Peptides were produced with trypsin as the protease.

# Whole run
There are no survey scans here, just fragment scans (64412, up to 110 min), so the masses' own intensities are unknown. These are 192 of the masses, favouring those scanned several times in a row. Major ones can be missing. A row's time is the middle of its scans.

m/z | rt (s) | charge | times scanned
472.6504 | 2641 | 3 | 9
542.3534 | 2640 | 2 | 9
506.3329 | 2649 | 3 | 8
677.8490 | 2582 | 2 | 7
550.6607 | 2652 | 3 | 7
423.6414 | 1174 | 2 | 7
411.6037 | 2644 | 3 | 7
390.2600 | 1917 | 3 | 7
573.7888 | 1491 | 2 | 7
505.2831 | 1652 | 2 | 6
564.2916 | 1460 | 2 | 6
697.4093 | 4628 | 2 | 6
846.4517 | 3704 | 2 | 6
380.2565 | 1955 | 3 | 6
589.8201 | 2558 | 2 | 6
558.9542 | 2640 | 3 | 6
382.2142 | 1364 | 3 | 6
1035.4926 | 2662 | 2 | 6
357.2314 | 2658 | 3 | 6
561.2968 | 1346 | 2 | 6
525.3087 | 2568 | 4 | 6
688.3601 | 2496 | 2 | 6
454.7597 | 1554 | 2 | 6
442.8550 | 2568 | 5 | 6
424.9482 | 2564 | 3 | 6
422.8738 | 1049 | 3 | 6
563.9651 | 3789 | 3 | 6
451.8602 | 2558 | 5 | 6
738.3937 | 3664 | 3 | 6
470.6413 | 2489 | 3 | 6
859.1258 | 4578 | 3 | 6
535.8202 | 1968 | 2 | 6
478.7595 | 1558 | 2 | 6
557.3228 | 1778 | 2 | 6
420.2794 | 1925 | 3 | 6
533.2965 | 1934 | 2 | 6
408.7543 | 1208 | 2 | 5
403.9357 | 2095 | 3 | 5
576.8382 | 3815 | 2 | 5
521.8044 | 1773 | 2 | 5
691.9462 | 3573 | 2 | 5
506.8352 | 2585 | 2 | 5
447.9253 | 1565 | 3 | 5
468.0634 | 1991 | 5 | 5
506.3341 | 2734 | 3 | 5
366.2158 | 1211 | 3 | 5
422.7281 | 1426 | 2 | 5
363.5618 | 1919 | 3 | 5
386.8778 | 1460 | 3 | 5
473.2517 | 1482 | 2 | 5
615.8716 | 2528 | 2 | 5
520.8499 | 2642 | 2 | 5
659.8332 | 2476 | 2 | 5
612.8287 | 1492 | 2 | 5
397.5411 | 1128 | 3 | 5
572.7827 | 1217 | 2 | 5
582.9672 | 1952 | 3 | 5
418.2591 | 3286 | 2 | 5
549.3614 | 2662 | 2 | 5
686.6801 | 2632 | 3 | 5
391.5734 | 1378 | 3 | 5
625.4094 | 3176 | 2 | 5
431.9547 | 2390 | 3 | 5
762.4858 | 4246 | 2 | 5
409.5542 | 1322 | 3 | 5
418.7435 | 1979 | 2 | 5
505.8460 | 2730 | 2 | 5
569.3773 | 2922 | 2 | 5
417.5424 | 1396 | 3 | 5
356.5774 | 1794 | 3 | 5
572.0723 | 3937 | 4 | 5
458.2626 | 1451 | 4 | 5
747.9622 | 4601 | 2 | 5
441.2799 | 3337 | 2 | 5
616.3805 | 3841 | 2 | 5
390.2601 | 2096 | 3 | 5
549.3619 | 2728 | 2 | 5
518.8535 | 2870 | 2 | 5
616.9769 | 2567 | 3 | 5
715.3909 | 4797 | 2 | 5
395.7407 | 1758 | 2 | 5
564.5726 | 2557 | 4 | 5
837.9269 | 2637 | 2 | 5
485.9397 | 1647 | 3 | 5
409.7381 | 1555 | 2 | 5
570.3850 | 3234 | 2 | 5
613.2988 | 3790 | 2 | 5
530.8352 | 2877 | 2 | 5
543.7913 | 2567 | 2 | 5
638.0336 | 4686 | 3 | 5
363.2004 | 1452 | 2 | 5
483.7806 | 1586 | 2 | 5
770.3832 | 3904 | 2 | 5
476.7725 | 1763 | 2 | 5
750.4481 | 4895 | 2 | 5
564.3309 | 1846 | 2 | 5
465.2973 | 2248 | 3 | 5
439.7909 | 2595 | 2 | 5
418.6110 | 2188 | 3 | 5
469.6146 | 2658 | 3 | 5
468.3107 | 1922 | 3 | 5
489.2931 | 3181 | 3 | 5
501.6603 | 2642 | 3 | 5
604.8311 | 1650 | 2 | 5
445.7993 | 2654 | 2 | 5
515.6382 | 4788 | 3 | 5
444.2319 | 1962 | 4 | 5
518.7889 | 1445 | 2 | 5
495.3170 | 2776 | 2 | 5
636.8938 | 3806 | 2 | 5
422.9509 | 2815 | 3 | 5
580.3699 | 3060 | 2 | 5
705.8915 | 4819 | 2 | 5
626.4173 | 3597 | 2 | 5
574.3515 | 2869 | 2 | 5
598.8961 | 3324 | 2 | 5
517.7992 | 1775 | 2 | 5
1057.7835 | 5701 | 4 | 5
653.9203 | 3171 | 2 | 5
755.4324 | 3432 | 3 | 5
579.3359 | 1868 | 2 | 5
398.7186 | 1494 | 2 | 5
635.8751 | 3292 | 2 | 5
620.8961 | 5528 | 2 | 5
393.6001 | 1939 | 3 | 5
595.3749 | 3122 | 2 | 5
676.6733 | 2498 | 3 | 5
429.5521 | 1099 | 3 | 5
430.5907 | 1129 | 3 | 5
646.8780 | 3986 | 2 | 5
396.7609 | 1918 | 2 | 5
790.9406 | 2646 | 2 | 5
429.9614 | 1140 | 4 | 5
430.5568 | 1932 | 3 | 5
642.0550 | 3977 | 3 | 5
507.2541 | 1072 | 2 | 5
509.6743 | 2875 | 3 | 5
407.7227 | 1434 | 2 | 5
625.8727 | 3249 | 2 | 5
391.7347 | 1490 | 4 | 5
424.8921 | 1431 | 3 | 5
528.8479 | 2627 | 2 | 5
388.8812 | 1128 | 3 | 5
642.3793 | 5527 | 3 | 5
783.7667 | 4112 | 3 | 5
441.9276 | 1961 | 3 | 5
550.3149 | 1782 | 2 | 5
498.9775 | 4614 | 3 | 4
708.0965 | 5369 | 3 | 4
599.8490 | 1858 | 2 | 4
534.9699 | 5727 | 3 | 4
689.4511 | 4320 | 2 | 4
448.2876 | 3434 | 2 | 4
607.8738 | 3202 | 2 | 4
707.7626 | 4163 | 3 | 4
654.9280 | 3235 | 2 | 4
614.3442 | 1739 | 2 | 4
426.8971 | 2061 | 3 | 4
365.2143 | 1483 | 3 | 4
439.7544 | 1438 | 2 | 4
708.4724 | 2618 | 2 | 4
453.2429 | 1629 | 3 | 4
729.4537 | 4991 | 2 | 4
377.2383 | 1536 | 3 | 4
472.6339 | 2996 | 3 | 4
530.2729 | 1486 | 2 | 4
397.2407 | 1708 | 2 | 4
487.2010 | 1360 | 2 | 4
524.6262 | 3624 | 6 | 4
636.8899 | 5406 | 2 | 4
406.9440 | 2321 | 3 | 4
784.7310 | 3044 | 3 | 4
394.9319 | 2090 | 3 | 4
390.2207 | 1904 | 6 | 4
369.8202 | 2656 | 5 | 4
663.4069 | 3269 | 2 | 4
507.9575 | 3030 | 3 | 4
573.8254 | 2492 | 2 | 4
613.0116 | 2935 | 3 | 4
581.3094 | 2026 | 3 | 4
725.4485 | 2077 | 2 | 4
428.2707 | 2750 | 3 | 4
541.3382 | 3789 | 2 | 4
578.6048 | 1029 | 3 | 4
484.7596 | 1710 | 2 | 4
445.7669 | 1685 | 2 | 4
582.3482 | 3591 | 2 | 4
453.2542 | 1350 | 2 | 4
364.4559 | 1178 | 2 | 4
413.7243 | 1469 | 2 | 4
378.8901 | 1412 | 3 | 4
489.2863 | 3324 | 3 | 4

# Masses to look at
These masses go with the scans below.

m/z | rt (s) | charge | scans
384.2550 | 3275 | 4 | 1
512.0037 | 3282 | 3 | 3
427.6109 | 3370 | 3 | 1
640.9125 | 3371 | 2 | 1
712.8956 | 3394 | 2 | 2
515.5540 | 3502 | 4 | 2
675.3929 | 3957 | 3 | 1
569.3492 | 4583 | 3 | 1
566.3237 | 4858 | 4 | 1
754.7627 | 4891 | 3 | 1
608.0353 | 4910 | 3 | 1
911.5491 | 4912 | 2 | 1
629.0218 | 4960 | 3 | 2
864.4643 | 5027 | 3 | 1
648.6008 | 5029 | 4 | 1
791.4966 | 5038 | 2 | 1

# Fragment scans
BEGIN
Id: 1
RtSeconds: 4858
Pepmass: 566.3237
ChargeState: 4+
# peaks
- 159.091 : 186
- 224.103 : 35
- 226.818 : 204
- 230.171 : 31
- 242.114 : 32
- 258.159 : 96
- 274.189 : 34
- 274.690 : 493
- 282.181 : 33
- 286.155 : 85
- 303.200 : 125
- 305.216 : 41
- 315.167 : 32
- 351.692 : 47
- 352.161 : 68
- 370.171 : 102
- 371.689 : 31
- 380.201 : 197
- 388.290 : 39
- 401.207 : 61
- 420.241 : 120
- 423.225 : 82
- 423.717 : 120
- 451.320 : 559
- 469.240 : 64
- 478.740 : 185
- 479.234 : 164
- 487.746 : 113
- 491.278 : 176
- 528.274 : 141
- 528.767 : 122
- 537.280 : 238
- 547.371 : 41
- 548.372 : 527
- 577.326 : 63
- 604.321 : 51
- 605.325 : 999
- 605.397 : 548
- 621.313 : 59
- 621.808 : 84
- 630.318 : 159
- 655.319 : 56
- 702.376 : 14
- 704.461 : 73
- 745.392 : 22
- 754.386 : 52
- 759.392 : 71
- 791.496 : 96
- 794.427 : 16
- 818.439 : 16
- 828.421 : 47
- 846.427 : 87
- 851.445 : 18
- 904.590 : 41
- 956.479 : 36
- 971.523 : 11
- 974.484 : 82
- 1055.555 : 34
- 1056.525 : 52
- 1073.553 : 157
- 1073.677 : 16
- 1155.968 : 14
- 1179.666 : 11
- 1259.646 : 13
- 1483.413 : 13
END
Interpretation: (+304.21)-DANPGSQVWVLSVGPK(+304.21)
ID confidence: secure
Lower-ranked matches: none found
Peak annotations: b3 (605.325); y1 (451.320); y3 (605.397); y2 (548.372); y2++ (274.690); immonium W (159.091); b2 (491.278); b8 (1073.553); y3++ (303.200); b1 (420.241); internal-PGSQ (370.171); y5 (791.496); internal-VW-CO (258.159); b6 (846.427); internal-VW (286.155); b7 (974.484); y4 (704.461); b5 (759.392); internal-PGSQV (469.240); a3 (577.326); internal-PGSQVW (655.319); b8-NH3 (1056.525); b6-H2O (828.421); whole tag (305.216); b7-H2O (956.479); internal-PGS-H2O (224.103); internal-PGS (242.114); internal-SQV (315.167); b4 (702.376)

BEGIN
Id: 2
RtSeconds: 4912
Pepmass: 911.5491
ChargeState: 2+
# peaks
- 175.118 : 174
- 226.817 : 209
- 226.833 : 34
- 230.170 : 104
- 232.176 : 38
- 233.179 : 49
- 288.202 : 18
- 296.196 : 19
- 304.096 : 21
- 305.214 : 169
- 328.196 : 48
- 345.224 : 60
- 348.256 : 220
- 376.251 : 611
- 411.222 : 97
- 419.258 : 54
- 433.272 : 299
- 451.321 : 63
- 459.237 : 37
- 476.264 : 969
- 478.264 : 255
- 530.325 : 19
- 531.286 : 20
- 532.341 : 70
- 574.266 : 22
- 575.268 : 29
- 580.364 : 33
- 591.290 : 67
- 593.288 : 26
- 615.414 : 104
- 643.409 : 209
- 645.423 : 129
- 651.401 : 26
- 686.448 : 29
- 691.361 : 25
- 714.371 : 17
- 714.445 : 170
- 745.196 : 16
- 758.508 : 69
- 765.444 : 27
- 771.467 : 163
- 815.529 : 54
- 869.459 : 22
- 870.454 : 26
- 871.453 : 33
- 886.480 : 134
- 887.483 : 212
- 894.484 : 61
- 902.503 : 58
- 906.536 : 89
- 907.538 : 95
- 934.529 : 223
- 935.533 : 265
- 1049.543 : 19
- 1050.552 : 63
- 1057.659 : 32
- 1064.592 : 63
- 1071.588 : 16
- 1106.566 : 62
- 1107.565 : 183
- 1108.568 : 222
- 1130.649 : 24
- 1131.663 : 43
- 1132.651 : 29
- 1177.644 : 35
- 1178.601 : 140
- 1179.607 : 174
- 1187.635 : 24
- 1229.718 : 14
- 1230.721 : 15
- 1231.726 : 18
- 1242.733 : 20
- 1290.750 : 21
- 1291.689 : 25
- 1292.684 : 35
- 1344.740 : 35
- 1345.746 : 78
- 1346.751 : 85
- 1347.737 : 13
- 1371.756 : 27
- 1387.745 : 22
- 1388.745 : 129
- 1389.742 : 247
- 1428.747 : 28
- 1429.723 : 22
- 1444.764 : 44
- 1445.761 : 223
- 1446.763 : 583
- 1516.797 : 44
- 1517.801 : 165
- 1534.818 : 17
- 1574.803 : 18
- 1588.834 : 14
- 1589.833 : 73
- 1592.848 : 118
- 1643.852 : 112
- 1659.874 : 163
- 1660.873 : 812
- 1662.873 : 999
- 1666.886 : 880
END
Interpretation: (+304.21)-NLLLGIENAEK(+304.21)
ID confidence: probable
Lower-ranked matches: none found
Peak annotations: whole tag (305.214); b3 (645.423); b2 (532.341); b4 (758.508); y1 (451.321); y7 (1064.592); y5 (894.484); b5 (815.529); b1 (419.258); y2 (580.364); b7 (1057.659); y4 (765.444); y3 (651.401); y9 (1290.750); b9 (1242.733)
Another precursor seems to contribute: (+304.21)-AGPLAGYPVVDMGIR, charge 2, m/z 910.51; its peaks: y1 (175.118); y2 (288.202); y3 (345.224); b2 (433.272); y4 (476.264); b3 (530.325); y5 (591.290); b4 (643.409); b5 (714.445); b6 (771.467); y8 (886.480); b7 (934.529); y9 (1049.543); y10 (1106.566); b9 (1130.649); b10 (1229.718); b11 (1344.740); y13 (1387.745); y14 (1444.764)

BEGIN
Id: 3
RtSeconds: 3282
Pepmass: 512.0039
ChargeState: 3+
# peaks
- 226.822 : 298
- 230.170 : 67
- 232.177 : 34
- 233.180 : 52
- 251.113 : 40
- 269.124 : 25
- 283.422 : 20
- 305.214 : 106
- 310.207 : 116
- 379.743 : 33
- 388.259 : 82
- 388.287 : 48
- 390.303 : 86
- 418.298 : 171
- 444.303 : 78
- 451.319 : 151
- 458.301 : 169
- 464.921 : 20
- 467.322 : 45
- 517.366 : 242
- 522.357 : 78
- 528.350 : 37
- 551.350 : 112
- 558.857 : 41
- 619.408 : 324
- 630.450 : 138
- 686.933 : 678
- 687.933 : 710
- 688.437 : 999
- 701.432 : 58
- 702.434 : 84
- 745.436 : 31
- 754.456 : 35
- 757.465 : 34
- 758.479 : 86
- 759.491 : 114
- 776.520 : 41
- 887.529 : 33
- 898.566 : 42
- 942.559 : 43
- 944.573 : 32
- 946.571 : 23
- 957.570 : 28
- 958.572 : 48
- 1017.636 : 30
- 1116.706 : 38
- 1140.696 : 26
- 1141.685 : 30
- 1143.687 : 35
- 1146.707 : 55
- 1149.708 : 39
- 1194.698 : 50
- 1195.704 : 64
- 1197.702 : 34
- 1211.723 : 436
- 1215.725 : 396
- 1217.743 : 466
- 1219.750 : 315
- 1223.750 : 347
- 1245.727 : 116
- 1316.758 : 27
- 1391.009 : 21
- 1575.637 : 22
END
Interpretation: (+304.21)-IVIERPAK(+304.21)
ID confidence: secure
Lower-ranked matches: none found
Peak annotations: y3 (619.408); b2 (517.366); b1 (418.298); b5++ (458.301); y1 (451.319); b3 (630.450); y3++ (310.207); b4 (759.491); whole tag (305.214); a1 (390.303); y4-NH3 (758.479); y4++ (388.259); y2 (522.357); b5-NH3 (898.566); y7++ (558.857); y7 (1116.706); y5-NH3 (887.529); y4-NH3++ (379.743); y6 (1017.636)

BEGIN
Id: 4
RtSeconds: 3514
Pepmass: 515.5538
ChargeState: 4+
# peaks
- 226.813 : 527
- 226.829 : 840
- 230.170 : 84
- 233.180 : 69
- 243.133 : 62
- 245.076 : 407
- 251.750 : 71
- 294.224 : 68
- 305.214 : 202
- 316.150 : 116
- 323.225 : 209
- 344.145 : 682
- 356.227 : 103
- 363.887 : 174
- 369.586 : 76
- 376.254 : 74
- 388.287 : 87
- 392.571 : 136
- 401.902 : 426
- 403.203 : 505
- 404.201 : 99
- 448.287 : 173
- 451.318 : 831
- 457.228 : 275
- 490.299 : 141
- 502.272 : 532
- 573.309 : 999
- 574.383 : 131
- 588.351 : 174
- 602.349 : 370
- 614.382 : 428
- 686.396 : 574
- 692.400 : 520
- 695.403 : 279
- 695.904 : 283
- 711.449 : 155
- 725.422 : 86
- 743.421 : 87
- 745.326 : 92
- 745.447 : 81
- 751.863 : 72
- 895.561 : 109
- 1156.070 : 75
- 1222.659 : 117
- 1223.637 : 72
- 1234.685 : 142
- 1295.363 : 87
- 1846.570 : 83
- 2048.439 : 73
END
Interpretation: (+304.21)-VIGHLAHGNLEYK(+304.21)
ID confidence: secure
Lower-ranked matches: none found
Peak annotations: y1 (451.318); y2 (614.382); b9+++ (401.902); b9++ (602.349); whole tag (305.214); b8+++ (363.887); b6++ (448.287); b4 (711.449); b3 (574.383); b6 (895.561); b4++ (356.227); y3 (743.421); y3-H2O (725.422)

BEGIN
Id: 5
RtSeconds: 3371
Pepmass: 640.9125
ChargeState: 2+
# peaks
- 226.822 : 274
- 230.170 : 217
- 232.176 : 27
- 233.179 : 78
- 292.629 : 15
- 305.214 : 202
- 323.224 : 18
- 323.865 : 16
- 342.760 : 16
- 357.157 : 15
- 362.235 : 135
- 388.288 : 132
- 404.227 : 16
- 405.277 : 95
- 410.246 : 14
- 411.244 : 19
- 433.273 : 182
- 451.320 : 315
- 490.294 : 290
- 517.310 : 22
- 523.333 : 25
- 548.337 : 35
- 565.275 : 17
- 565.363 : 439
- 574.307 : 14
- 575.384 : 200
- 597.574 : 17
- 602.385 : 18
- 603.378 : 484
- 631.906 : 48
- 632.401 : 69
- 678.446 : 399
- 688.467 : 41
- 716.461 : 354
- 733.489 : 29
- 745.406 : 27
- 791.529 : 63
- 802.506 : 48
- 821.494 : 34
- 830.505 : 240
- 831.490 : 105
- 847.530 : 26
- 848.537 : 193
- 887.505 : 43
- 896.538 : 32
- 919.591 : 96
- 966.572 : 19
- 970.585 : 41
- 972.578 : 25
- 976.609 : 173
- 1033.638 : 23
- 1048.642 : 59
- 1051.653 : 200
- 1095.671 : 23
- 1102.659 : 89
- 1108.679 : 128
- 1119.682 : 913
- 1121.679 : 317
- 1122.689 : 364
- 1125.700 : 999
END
Interpretation: (+304.21)-GAGILNK(+304.21)
ID confidence: secure
Lower-ranked matches: none found
Peak annotations: b4 (603.378); y2 (565.363); y3 (678.446); b5 (716.461); y1 (451.320); b3 (490.294); b6 (830.505); whole tag (305.214); a4 (575.384); b2 (433.273); b1 (362.235); y6 (919.591); a2 (405.277); precursor-NH3++ (632.401); y4 (791.529); a6 (802.506); precursor-H2O++ (631.906); a5 (688.467); y2-NH3 (548.337)

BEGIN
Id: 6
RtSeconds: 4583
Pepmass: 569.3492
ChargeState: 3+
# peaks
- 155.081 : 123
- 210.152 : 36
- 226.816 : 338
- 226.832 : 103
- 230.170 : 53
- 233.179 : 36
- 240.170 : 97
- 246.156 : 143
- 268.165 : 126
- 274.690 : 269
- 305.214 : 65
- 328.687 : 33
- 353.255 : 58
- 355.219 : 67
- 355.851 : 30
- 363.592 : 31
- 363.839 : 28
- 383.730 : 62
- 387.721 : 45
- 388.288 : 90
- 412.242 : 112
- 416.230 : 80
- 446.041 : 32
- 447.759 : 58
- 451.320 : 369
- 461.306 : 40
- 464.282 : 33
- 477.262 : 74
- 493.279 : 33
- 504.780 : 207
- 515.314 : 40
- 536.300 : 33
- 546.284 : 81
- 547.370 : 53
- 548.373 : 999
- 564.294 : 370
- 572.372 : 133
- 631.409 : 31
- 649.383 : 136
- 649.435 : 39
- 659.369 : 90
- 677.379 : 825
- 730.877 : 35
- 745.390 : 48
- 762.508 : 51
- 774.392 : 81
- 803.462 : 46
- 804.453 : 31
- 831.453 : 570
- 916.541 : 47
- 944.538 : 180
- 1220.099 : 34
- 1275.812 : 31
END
Interpretation: (+304.21)-GDSLPGLLTPK(+304.21)
ID confidence: secure
Lower-ranked matches: none found
Peak annotations: y2 (548.373); b4 (677.379); b6 (831.453); b3 (564.294); y1 (451.320); y2++ (274.690); b7 (944.538); a4 (649.383); internal-LPG (268.165); internal-PG (155.081); b4-H2O (659.369); b3-H2O (546.284); b2 (477.262); whole tag (305.214); y4 (762.508); a7 (916.541); a6 (803.462); a3 (536.300); y3-H2O (631.409)

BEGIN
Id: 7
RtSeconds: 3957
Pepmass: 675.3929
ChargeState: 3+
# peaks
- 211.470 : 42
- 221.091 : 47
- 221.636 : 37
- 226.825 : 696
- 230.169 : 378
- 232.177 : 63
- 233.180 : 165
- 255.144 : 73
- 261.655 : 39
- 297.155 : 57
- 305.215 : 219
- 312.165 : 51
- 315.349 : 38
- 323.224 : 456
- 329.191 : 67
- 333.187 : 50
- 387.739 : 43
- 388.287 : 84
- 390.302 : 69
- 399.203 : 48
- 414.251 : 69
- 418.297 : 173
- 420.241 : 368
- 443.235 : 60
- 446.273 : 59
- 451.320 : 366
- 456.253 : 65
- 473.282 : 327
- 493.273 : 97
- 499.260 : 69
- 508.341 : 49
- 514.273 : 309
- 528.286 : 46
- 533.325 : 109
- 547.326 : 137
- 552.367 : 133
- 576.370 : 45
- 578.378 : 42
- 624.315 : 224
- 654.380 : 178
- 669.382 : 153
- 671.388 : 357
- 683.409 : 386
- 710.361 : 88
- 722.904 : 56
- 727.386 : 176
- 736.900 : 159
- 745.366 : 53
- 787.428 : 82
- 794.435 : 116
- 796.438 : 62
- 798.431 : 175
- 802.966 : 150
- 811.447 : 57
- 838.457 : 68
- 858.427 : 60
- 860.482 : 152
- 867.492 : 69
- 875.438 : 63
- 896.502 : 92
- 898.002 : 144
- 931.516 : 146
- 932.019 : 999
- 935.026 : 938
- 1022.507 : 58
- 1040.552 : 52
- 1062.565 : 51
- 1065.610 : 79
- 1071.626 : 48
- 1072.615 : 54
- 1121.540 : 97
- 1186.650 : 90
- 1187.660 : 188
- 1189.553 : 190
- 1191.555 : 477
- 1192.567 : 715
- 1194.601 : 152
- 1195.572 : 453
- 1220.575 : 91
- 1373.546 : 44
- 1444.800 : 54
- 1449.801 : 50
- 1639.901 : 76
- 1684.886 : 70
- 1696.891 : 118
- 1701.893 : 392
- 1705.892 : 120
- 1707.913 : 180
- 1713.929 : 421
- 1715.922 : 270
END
Interpretation: (+304.21)-DLFNK(+304.21)DMTK(+304.21)
ID confidence: secure
Lower-ranked matches: none found
Peak annotations: y3 (683.409); b1 (420.241); y1 (451.320); b6++ (671.388); whole tag (305.215); y4 (798.431); b7++ (736.900); precursor-H2O+++ (669.382); y8++ (802.966); y2 (552.367); b4 (794.435); b2 (533.325); b8++ (787.428)
Another precursor seems to contribute: (+304.21)-GMMPPGFPGR, charge 2, m/z 675.85; its peaks: y3 (329.191); b2 (493.273); b3 (624.315); y7 (727.386); y8 (858.427); b6 (875.438); b7 (1022.507)

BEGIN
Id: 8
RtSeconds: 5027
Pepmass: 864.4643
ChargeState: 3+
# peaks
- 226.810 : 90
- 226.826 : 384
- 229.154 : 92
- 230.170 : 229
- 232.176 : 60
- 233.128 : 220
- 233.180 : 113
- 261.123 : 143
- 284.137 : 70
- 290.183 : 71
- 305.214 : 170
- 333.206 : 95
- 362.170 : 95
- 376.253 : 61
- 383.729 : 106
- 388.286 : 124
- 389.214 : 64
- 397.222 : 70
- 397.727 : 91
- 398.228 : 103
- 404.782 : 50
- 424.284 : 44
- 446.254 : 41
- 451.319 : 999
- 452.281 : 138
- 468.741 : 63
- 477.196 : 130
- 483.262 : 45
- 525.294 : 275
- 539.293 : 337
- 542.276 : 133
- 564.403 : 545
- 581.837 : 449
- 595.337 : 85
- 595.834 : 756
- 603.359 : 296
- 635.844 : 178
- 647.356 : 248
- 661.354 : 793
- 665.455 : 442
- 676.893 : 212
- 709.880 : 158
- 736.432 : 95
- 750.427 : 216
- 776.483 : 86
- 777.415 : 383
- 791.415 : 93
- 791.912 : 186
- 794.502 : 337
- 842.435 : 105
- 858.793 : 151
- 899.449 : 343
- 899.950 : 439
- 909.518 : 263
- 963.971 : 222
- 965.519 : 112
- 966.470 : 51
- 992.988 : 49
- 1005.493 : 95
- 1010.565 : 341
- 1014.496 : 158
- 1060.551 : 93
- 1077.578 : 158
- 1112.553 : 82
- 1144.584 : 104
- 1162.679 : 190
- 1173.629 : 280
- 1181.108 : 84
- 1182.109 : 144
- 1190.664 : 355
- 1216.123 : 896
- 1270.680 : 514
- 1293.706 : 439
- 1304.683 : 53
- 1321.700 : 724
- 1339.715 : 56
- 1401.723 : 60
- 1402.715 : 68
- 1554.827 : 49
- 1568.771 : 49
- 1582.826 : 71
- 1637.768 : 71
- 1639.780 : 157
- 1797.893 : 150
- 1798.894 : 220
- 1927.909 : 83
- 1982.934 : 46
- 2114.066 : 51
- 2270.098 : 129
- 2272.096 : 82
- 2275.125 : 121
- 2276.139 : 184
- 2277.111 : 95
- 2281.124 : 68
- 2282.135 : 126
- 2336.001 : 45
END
Interpretation: (+304.21)-FGREPWLMPYTDETLK(+304.21)
ID confidence: secure
Lower-ranked matches: none found
Peak annotations: y1 (451.319); b8++ (661.354); b7++ (595.834); b8 (1321.700); y2 (564.403); y8 (1270.680); y3 (665.455); b12++ isotope (899.950); a8 (1293.706); b4-NH3 (777.415); b7 (1190.664); b12++ (899.449); y6 (1010.565); b6++ (539.293); y7 (1173.629); y5 (909.518); b13++ (963.971); internal-PY-CO (233.128); b12 isotope (1798.894); y8++ (635.844); whole tag (305.214); b14++ (1014.496); b6 (1077.578); b9++ (709.880); precursor-NH3+++ (858.793); b12 (1797.893); internal-PY (261.123); b1 (452.281); internal-PYTD (477.196); y11-NH3++ (842.435); b3++ (333.206); internal-PYT (362.170); b14-H2O++ (1005.493); b6-NH3 (1060.551); b10++ (791.415); b4++ (397.727); y4-H2O (776.483); internal-PW (284.137); internal-PWL (397.222); y9 isotope (1402.715); b4-NH3++ (389.214); y9 (1401.723); b8-NH3 (1304.683); a1 (424.284); b5++ (446.254)

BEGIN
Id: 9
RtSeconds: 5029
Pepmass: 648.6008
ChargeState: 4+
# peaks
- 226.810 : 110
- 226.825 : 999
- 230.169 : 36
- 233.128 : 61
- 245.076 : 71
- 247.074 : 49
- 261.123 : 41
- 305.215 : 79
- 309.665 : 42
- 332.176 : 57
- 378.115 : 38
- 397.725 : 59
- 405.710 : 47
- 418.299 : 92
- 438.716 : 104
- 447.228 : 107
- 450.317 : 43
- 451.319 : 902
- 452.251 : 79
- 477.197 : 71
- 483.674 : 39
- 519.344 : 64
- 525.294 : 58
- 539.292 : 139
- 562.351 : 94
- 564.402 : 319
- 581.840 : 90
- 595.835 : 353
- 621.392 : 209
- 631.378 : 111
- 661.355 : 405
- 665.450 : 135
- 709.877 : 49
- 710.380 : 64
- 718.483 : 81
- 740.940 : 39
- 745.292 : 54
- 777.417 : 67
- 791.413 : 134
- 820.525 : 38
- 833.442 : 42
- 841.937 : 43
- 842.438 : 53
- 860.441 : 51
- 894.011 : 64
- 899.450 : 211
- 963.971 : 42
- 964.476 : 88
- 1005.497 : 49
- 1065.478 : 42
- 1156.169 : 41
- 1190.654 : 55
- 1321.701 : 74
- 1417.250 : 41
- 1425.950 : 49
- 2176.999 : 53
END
The same neutral mass as scan 8, at another charge and at about the same time. Shared peaks include scan 8's b8++, b9++, b10++, b12++, b13++, y1, y2 and y3.
Interpretation: (+304.21)-FGREPWLMPYTDETLK(+304.21)
ID confidence: secure
Lower-ranked matches: none found
Peak annotations: y1 (451.319); b8++ (661.355); b7++ (595.835); y2 (564.402); b12++ (899.450); b6++ (539.292); y3 (665.450); b10++ (791.413); b13++ isotope (964.476); whole tag (305.215); b8 (1321.701); internal-DE (245.076); internal-PYTD (477.197); b4-NH3 (777.417); b9++ isotope (710.380); internal-PY-CO (233.128); b4++ (397.725); b7 (1190.654); y11-NH3++ (842.438); b14-H2O++ (1005.497); b9++ (709.877); b11++ (841.937); b13++ (963.971); internal-PY (261.123)

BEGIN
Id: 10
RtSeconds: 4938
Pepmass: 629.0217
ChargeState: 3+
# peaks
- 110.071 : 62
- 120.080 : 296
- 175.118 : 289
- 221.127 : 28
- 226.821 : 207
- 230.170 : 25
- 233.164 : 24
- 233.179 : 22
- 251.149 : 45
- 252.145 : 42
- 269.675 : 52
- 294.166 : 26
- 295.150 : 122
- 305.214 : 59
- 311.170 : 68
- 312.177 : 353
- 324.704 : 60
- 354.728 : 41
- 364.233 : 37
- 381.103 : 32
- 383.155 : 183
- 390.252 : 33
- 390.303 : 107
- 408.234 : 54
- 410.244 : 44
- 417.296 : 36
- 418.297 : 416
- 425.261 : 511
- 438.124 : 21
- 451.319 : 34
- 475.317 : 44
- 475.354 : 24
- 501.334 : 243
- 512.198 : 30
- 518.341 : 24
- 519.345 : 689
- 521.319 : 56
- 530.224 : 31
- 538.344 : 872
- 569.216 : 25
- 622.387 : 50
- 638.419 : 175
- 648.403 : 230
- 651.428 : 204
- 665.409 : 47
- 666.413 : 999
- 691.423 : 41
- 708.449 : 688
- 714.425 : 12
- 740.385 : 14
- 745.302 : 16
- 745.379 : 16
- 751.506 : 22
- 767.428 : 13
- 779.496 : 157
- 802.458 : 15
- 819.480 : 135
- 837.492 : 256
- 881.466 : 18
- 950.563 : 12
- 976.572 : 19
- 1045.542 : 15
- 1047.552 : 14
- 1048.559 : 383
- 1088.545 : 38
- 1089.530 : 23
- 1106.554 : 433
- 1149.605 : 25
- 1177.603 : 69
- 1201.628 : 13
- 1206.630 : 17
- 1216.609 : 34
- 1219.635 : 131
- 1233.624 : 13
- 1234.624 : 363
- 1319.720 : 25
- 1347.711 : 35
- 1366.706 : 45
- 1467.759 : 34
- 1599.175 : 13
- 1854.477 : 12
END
Interpretation: (+304.21)-ITFID(-18.01)GDEGILLHR
ID confidence: uncertain
Lower-ranked matches: (+304.21)-ITFIDGD(-18.01)EGILLHR, uncertain; (+304.21)-ITFIDGDE(-18.01)GILLHR, outside chance
Peak annotations (top candidate): b3 (666.413); y4 (538.344); b2 (519.345); y6 (708.449); y3 (425.261); y10 (1106.554); b1 (418.297); b7 (1048.559); b9 (1234.624); y2 (312.177); immonium F (120.080); y1 (175.118); y7 (837.492); b2-H2O (501.334); b3-H2O (648.403); y5 (651.428); internal-ID(-18.01)GD (383.155); a3 (638.419); b4 (779.496); y7-H2O (819.480); y11 (1219.635); y2-NH3 (295.150); a1 (390.303); b8 (1177.603); immonium H (110.071); whole tag (305.214); y4-NH3 (521.319); y3-NH3 (408.234); y4++ (269.675); internal-LH (251.149); y12 (1366.706); y7-H2O++ (410.244); y6++ (354.728); y6-NH3 (691.423); y10-H2O (1088.545); internal-LLH (364.233); b10 (1347.711); y13 (1467.759); b9-H2O (1216.609); y2-H2O (294.166); a8 (1149.605); a10 (1319.720); y10-NH3 (1089.530); a4 (751.506); a9 (1206.630); y11-H2O (1201.628)

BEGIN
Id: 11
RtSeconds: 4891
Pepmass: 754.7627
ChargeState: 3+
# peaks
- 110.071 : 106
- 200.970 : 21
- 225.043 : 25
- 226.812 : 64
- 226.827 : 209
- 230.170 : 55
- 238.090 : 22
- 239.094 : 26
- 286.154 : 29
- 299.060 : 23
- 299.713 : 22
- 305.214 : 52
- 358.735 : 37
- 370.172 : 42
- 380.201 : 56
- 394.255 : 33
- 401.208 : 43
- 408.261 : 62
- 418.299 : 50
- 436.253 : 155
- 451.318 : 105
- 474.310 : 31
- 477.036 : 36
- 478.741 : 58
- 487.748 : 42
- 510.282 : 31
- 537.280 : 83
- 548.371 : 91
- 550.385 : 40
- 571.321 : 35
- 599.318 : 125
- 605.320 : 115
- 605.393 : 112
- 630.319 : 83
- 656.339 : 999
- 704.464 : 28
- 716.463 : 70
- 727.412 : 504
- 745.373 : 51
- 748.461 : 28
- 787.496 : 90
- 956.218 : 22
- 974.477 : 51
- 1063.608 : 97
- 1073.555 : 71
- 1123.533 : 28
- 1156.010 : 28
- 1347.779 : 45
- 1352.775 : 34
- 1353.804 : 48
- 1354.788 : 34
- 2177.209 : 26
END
Same neutral mass as scan 1, in a different charge state. Shared peaks include that scan's b3, b7, b8, y1, y2, y3 and y4.
Interpretation: (+304.21)-DANPGSQVWVLSVGPK(+304.21)
ID confidence: probable
Lower-ranked matches: none found
Peak annotations: b3 (605.320); y3 (605.393); y1 (451.318); y2 (548.371); b8 (1073.555); whole tag (305.214); b7 (974.477); y4 (704.464)

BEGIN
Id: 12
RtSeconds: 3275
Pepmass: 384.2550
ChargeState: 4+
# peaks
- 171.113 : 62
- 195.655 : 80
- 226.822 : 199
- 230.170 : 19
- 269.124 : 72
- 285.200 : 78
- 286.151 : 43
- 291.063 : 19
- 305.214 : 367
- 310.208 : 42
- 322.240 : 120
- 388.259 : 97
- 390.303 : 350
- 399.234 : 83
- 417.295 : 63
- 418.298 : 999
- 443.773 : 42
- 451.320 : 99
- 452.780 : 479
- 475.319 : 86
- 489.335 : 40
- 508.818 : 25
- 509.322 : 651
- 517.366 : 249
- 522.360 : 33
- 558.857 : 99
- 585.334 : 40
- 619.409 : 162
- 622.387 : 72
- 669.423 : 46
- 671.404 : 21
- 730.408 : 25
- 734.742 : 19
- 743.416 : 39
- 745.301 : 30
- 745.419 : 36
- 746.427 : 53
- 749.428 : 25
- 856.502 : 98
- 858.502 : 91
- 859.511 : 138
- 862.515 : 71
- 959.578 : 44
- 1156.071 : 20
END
The same neutral mass as scan 3, at another charge and at about the same time. The peaks in common include that scan's b1, b2, y1, y2, y3, y3++, y4++ and y7++.
Interpretation: (+304.21)-IVIERPAK(+304.21)
ID confidence: secure
Lower-ranked matches: none found
Peak annotations: b1 (418.298); y6++ (509.322); y5++ (452.780); whole tag (305.214); a1 (390.303); b2 (517.366); y3 (619.409); y7++ (558.857); y1 (451.320); y4++ (388.259); internal-IER (399.234); internal-ER (286.151); y3++ (310.208); y5-H2O++ (443.773); y2 (522.360)

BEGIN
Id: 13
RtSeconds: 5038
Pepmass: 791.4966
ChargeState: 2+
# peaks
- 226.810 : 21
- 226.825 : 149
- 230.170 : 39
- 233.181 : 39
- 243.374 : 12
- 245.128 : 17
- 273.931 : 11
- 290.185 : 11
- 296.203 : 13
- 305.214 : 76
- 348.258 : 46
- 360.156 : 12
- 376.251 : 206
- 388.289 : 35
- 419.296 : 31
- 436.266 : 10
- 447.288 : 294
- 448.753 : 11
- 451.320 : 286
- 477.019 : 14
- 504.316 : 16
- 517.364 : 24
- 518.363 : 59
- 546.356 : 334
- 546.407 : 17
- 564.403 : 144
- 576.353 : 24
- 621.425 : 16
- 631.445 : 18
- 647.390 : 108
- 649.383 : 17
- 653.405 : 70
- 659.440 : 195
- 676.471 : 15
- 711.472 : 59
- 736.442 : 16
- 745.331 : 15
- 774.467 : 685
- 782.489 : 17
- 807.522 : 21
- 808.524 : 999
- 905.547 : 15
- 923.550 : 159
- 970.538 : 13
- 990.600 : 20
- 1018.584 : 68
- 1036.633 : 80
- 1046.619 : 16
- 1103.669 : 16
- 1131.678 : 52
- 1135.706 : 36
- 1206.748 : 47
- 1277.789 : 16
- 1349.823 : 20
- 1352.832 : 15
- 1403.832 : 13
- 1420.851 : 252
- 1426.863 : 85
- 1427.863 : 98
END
Interpretation: (+304.21)-AAVIDPFLK(+304.21)
ID confidence: secure
Lower-ranked matches: none found
Peak annotations: y4 (808.524); b5 (774.467); b3 (546.356); b2 (447.288); y1 (451.320); b1 (376.251); b4 (659.440); y5 (923.550); y2 (564.403); y6 (1036.633); whole tag (305.214); b7 (1018.584); a3 (518.363); y3 (711.472); b8 (1131.678); y8 (1206.748); a1 (348.258); y7 (1135.706); a2 (419.296); a7 (990.600); a4 (631.445); internal-PF (245.128); precursor-H2O++ (782.489); y5-H2O (905.547); internal-DPF (360.156)

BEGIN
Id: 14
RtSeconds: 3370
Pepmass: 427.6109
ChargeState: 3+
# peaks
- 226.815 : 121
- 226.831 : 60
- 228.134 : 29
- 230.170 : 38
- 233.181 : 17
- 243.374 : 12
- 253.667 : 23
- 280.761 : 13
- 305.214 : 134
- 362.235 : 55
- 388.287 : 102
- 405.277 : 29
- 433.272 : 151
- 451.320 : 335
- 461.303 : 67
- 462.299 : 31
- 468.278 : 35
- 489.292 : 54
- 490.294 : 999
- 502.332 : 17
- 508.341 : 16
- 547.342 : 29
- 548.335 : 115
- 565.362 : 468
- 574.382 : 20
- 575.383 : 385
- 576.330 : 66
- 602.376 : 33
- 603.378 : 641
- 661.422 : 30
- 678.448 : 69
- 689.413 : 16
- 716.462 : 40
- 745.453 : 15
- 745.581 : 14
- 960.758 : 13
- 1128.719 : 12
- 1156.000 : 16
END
The same neutral mass as scan 5, in a different charge state and at about the same time. The peaks in common include that scan's b1, b2, b3, b4, b5, y1, y2 and y3.
Interpretation: (+304.21)-GAGILNK(+304.21)
ID confidence: secure
Lower-ranked matches: none found
Peak annotations: b3 (490.294); b4 (603.378); y2 (565.362); a4 (575.383); y1 (451.320); b2 (433.272); whole tag (305.214); y2-NH3 (548.335); y3 (678.448); b1 (362.235); b5 (716.462); a3 (462.299); y3-NH3 (661.422); a2 (405.277); internal-LN (228.134)

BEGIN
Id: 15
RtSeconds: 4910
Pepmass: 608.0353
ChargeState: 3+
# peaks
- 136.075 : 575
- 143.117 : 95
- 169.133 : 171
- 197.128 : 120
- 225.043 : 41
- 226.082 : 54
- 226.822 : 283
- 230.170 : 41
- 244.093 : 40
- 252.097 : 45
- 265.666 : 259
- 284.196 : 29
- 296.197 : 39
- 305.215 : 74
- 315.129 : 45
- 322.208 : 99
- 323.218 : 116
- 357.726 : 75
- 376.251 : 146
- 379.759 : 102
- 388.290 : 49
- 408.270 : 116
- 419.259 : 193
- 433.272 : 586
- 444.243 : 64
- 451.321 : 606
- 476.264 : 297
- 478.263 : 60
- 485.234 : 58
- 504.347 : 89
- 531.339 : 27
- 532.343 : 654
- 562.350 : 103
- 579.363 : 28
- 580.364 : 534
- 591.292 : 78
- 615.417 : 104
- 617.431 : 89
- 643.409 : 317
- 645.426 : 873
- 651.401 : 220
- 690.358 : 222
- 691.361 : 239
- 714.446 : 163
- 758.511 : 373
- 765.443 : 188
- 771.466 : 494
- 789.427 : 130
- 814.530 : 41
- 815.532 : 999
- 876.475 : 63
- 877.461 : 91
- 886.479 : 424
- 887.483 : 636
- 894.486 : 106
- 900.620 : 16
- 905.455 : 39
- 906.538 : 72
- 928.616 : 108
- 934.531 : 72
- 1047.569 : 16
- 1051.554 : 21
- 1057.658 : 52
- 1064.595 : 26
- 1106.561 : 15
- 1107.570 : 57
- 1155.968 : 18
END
The same neutral mass as scan 2, at another charge and at about the same time. The peaks in common include that scan's b5, b7, y1, y2, y3, y4, y5 and y7.
Interpretation: (+304.21)-NLLLGIENAEK(+304.21)
ID confidence: secure
Lower-ranked matches: none found
Peak annotations: b5 (815.532); b3 (645.426); b2 (532.343); y1 (451.321); y2 (580.364); b4 (758.511); y3 (651.401); b1 (419.259); y4 (765.443); b6 (928.616); y5 (894.486); y2-H2O (562.350); y5-NH3 (877.461); a2 (504.347); a3 (617.431); whole tag (305.215); y5-H2O (876.475); internal-EN-H2O (226.082); b7 (1057.658); internal-ENA (315.129); internal-EN (244.093); internal-LLG (284.196); y7 (1064.595); a6 (900.620); y7-NH3 (1047.569)
Another precursor seems to contribute: (+304.21)-AGPLAGYPVVDMGIR, charge 3, m/z 607.34; its peaks: b2 (433.272); y4 (476.264); y5 (591.292); b4 (643.409); y6 (690.358); b5 (714.446); b6 (771.466); y7 (789.427); y8 (886.479); b7 (934.531); y10 (1106.561)

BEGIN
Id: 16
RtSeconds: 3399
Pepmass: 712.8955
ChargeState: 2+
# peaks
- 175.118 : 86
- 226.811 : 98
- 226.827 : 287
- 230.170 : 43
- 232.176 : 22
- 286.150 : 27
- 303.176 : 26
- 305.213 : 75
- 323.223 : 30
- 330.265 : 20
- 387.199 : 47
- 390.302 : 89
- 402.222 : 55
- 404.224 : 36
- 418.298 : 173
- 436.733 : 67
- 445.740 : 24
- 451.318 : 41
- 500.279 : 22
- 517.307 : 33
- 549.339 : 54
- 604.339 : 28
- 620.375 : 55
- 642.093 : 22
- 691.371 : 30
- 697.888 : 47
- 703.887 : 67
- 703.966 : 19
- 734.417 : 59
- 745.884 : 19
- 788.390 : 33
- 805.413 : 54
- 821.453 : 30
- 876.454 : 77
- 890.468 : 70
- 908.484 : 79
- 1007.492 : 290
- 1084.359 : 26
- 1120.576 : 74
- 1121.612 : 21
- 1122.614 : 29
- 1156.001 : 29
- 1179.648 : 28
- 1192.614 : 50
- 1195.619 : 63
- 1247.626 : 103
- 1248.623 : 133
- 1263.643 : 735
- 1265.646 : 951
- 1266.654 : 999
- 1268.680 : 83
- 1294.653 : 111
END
Interpretation: (+304.21)-LMANSSLTGAR
ID confidence: secure
Lower-ranked matches: none found
Peak annotations: y10 (1007.492); b1 (418.298); a1 (390.302); y1 (175.118); b6 (908.484); y9 (876.454); whole tag (305.213); b6-H2O (890.468); precursor-H2O++ (703.887); b4 (734.417); b3 (620.375); b2 (549.339); y8 (805.413); y4-NH3 (387.199); y4 (404.224); y8-NH3 (788.390); y5 (517.307); b5 (821.453); y7 (691.371); b8 (1122.614); y6 (604.339); y3-NH3 (286.150); y3 (303.176); y5-NH3 (500.279)

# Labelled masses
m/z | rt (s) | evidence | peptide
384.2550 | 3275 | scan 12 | (+304.21)-IVIERPAK(+304.21)
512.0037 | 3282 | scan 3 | (+304.21)-IVIERPAK(+304.21)
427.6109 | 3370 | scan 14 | (+304.21)-GAGILNK(+304.21)
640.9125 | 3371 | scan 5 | (+304.21)-GAGILNK(+304.21)
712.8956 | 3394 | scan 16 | (+304.21)-LMANSSLTGAR
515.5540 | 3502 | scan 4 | (+304.21)-VIGHLAHGNLEYK(+304.21)
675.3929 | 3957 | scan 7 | (+304.21)-DLFNK(+304.21)DMTK(+304.21)
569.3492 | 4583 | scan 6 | (+304.21)-GDSLPGLLTPK(+304.21)
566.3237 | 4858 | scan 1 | (+304.21)-DANPGSQVWVLSVGPK(+304.21)
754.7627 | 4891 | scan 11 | (+304.21)-DANPGSQVWVLSVGPK(+304.21)
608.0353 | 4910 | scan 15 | (+304.21)-NLLLGIENAEK(+304.21)
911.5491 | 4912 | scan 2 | (+304.21)-NLLLGIENAEK(+304.21)
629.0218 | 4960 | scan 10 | (+304.21)-ITFID(-18.01)GDEGILLHR (site uncertain)
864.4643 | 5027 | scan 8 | (+304.21)-FGREPWLMPYTDETLK(+304.21)
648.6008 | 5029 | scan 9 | (+304.21)-FGREPWLMPYTDETLK(+304.21)
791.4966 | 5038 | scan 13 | (+304.21)-AAVIDPFLK(+304.21)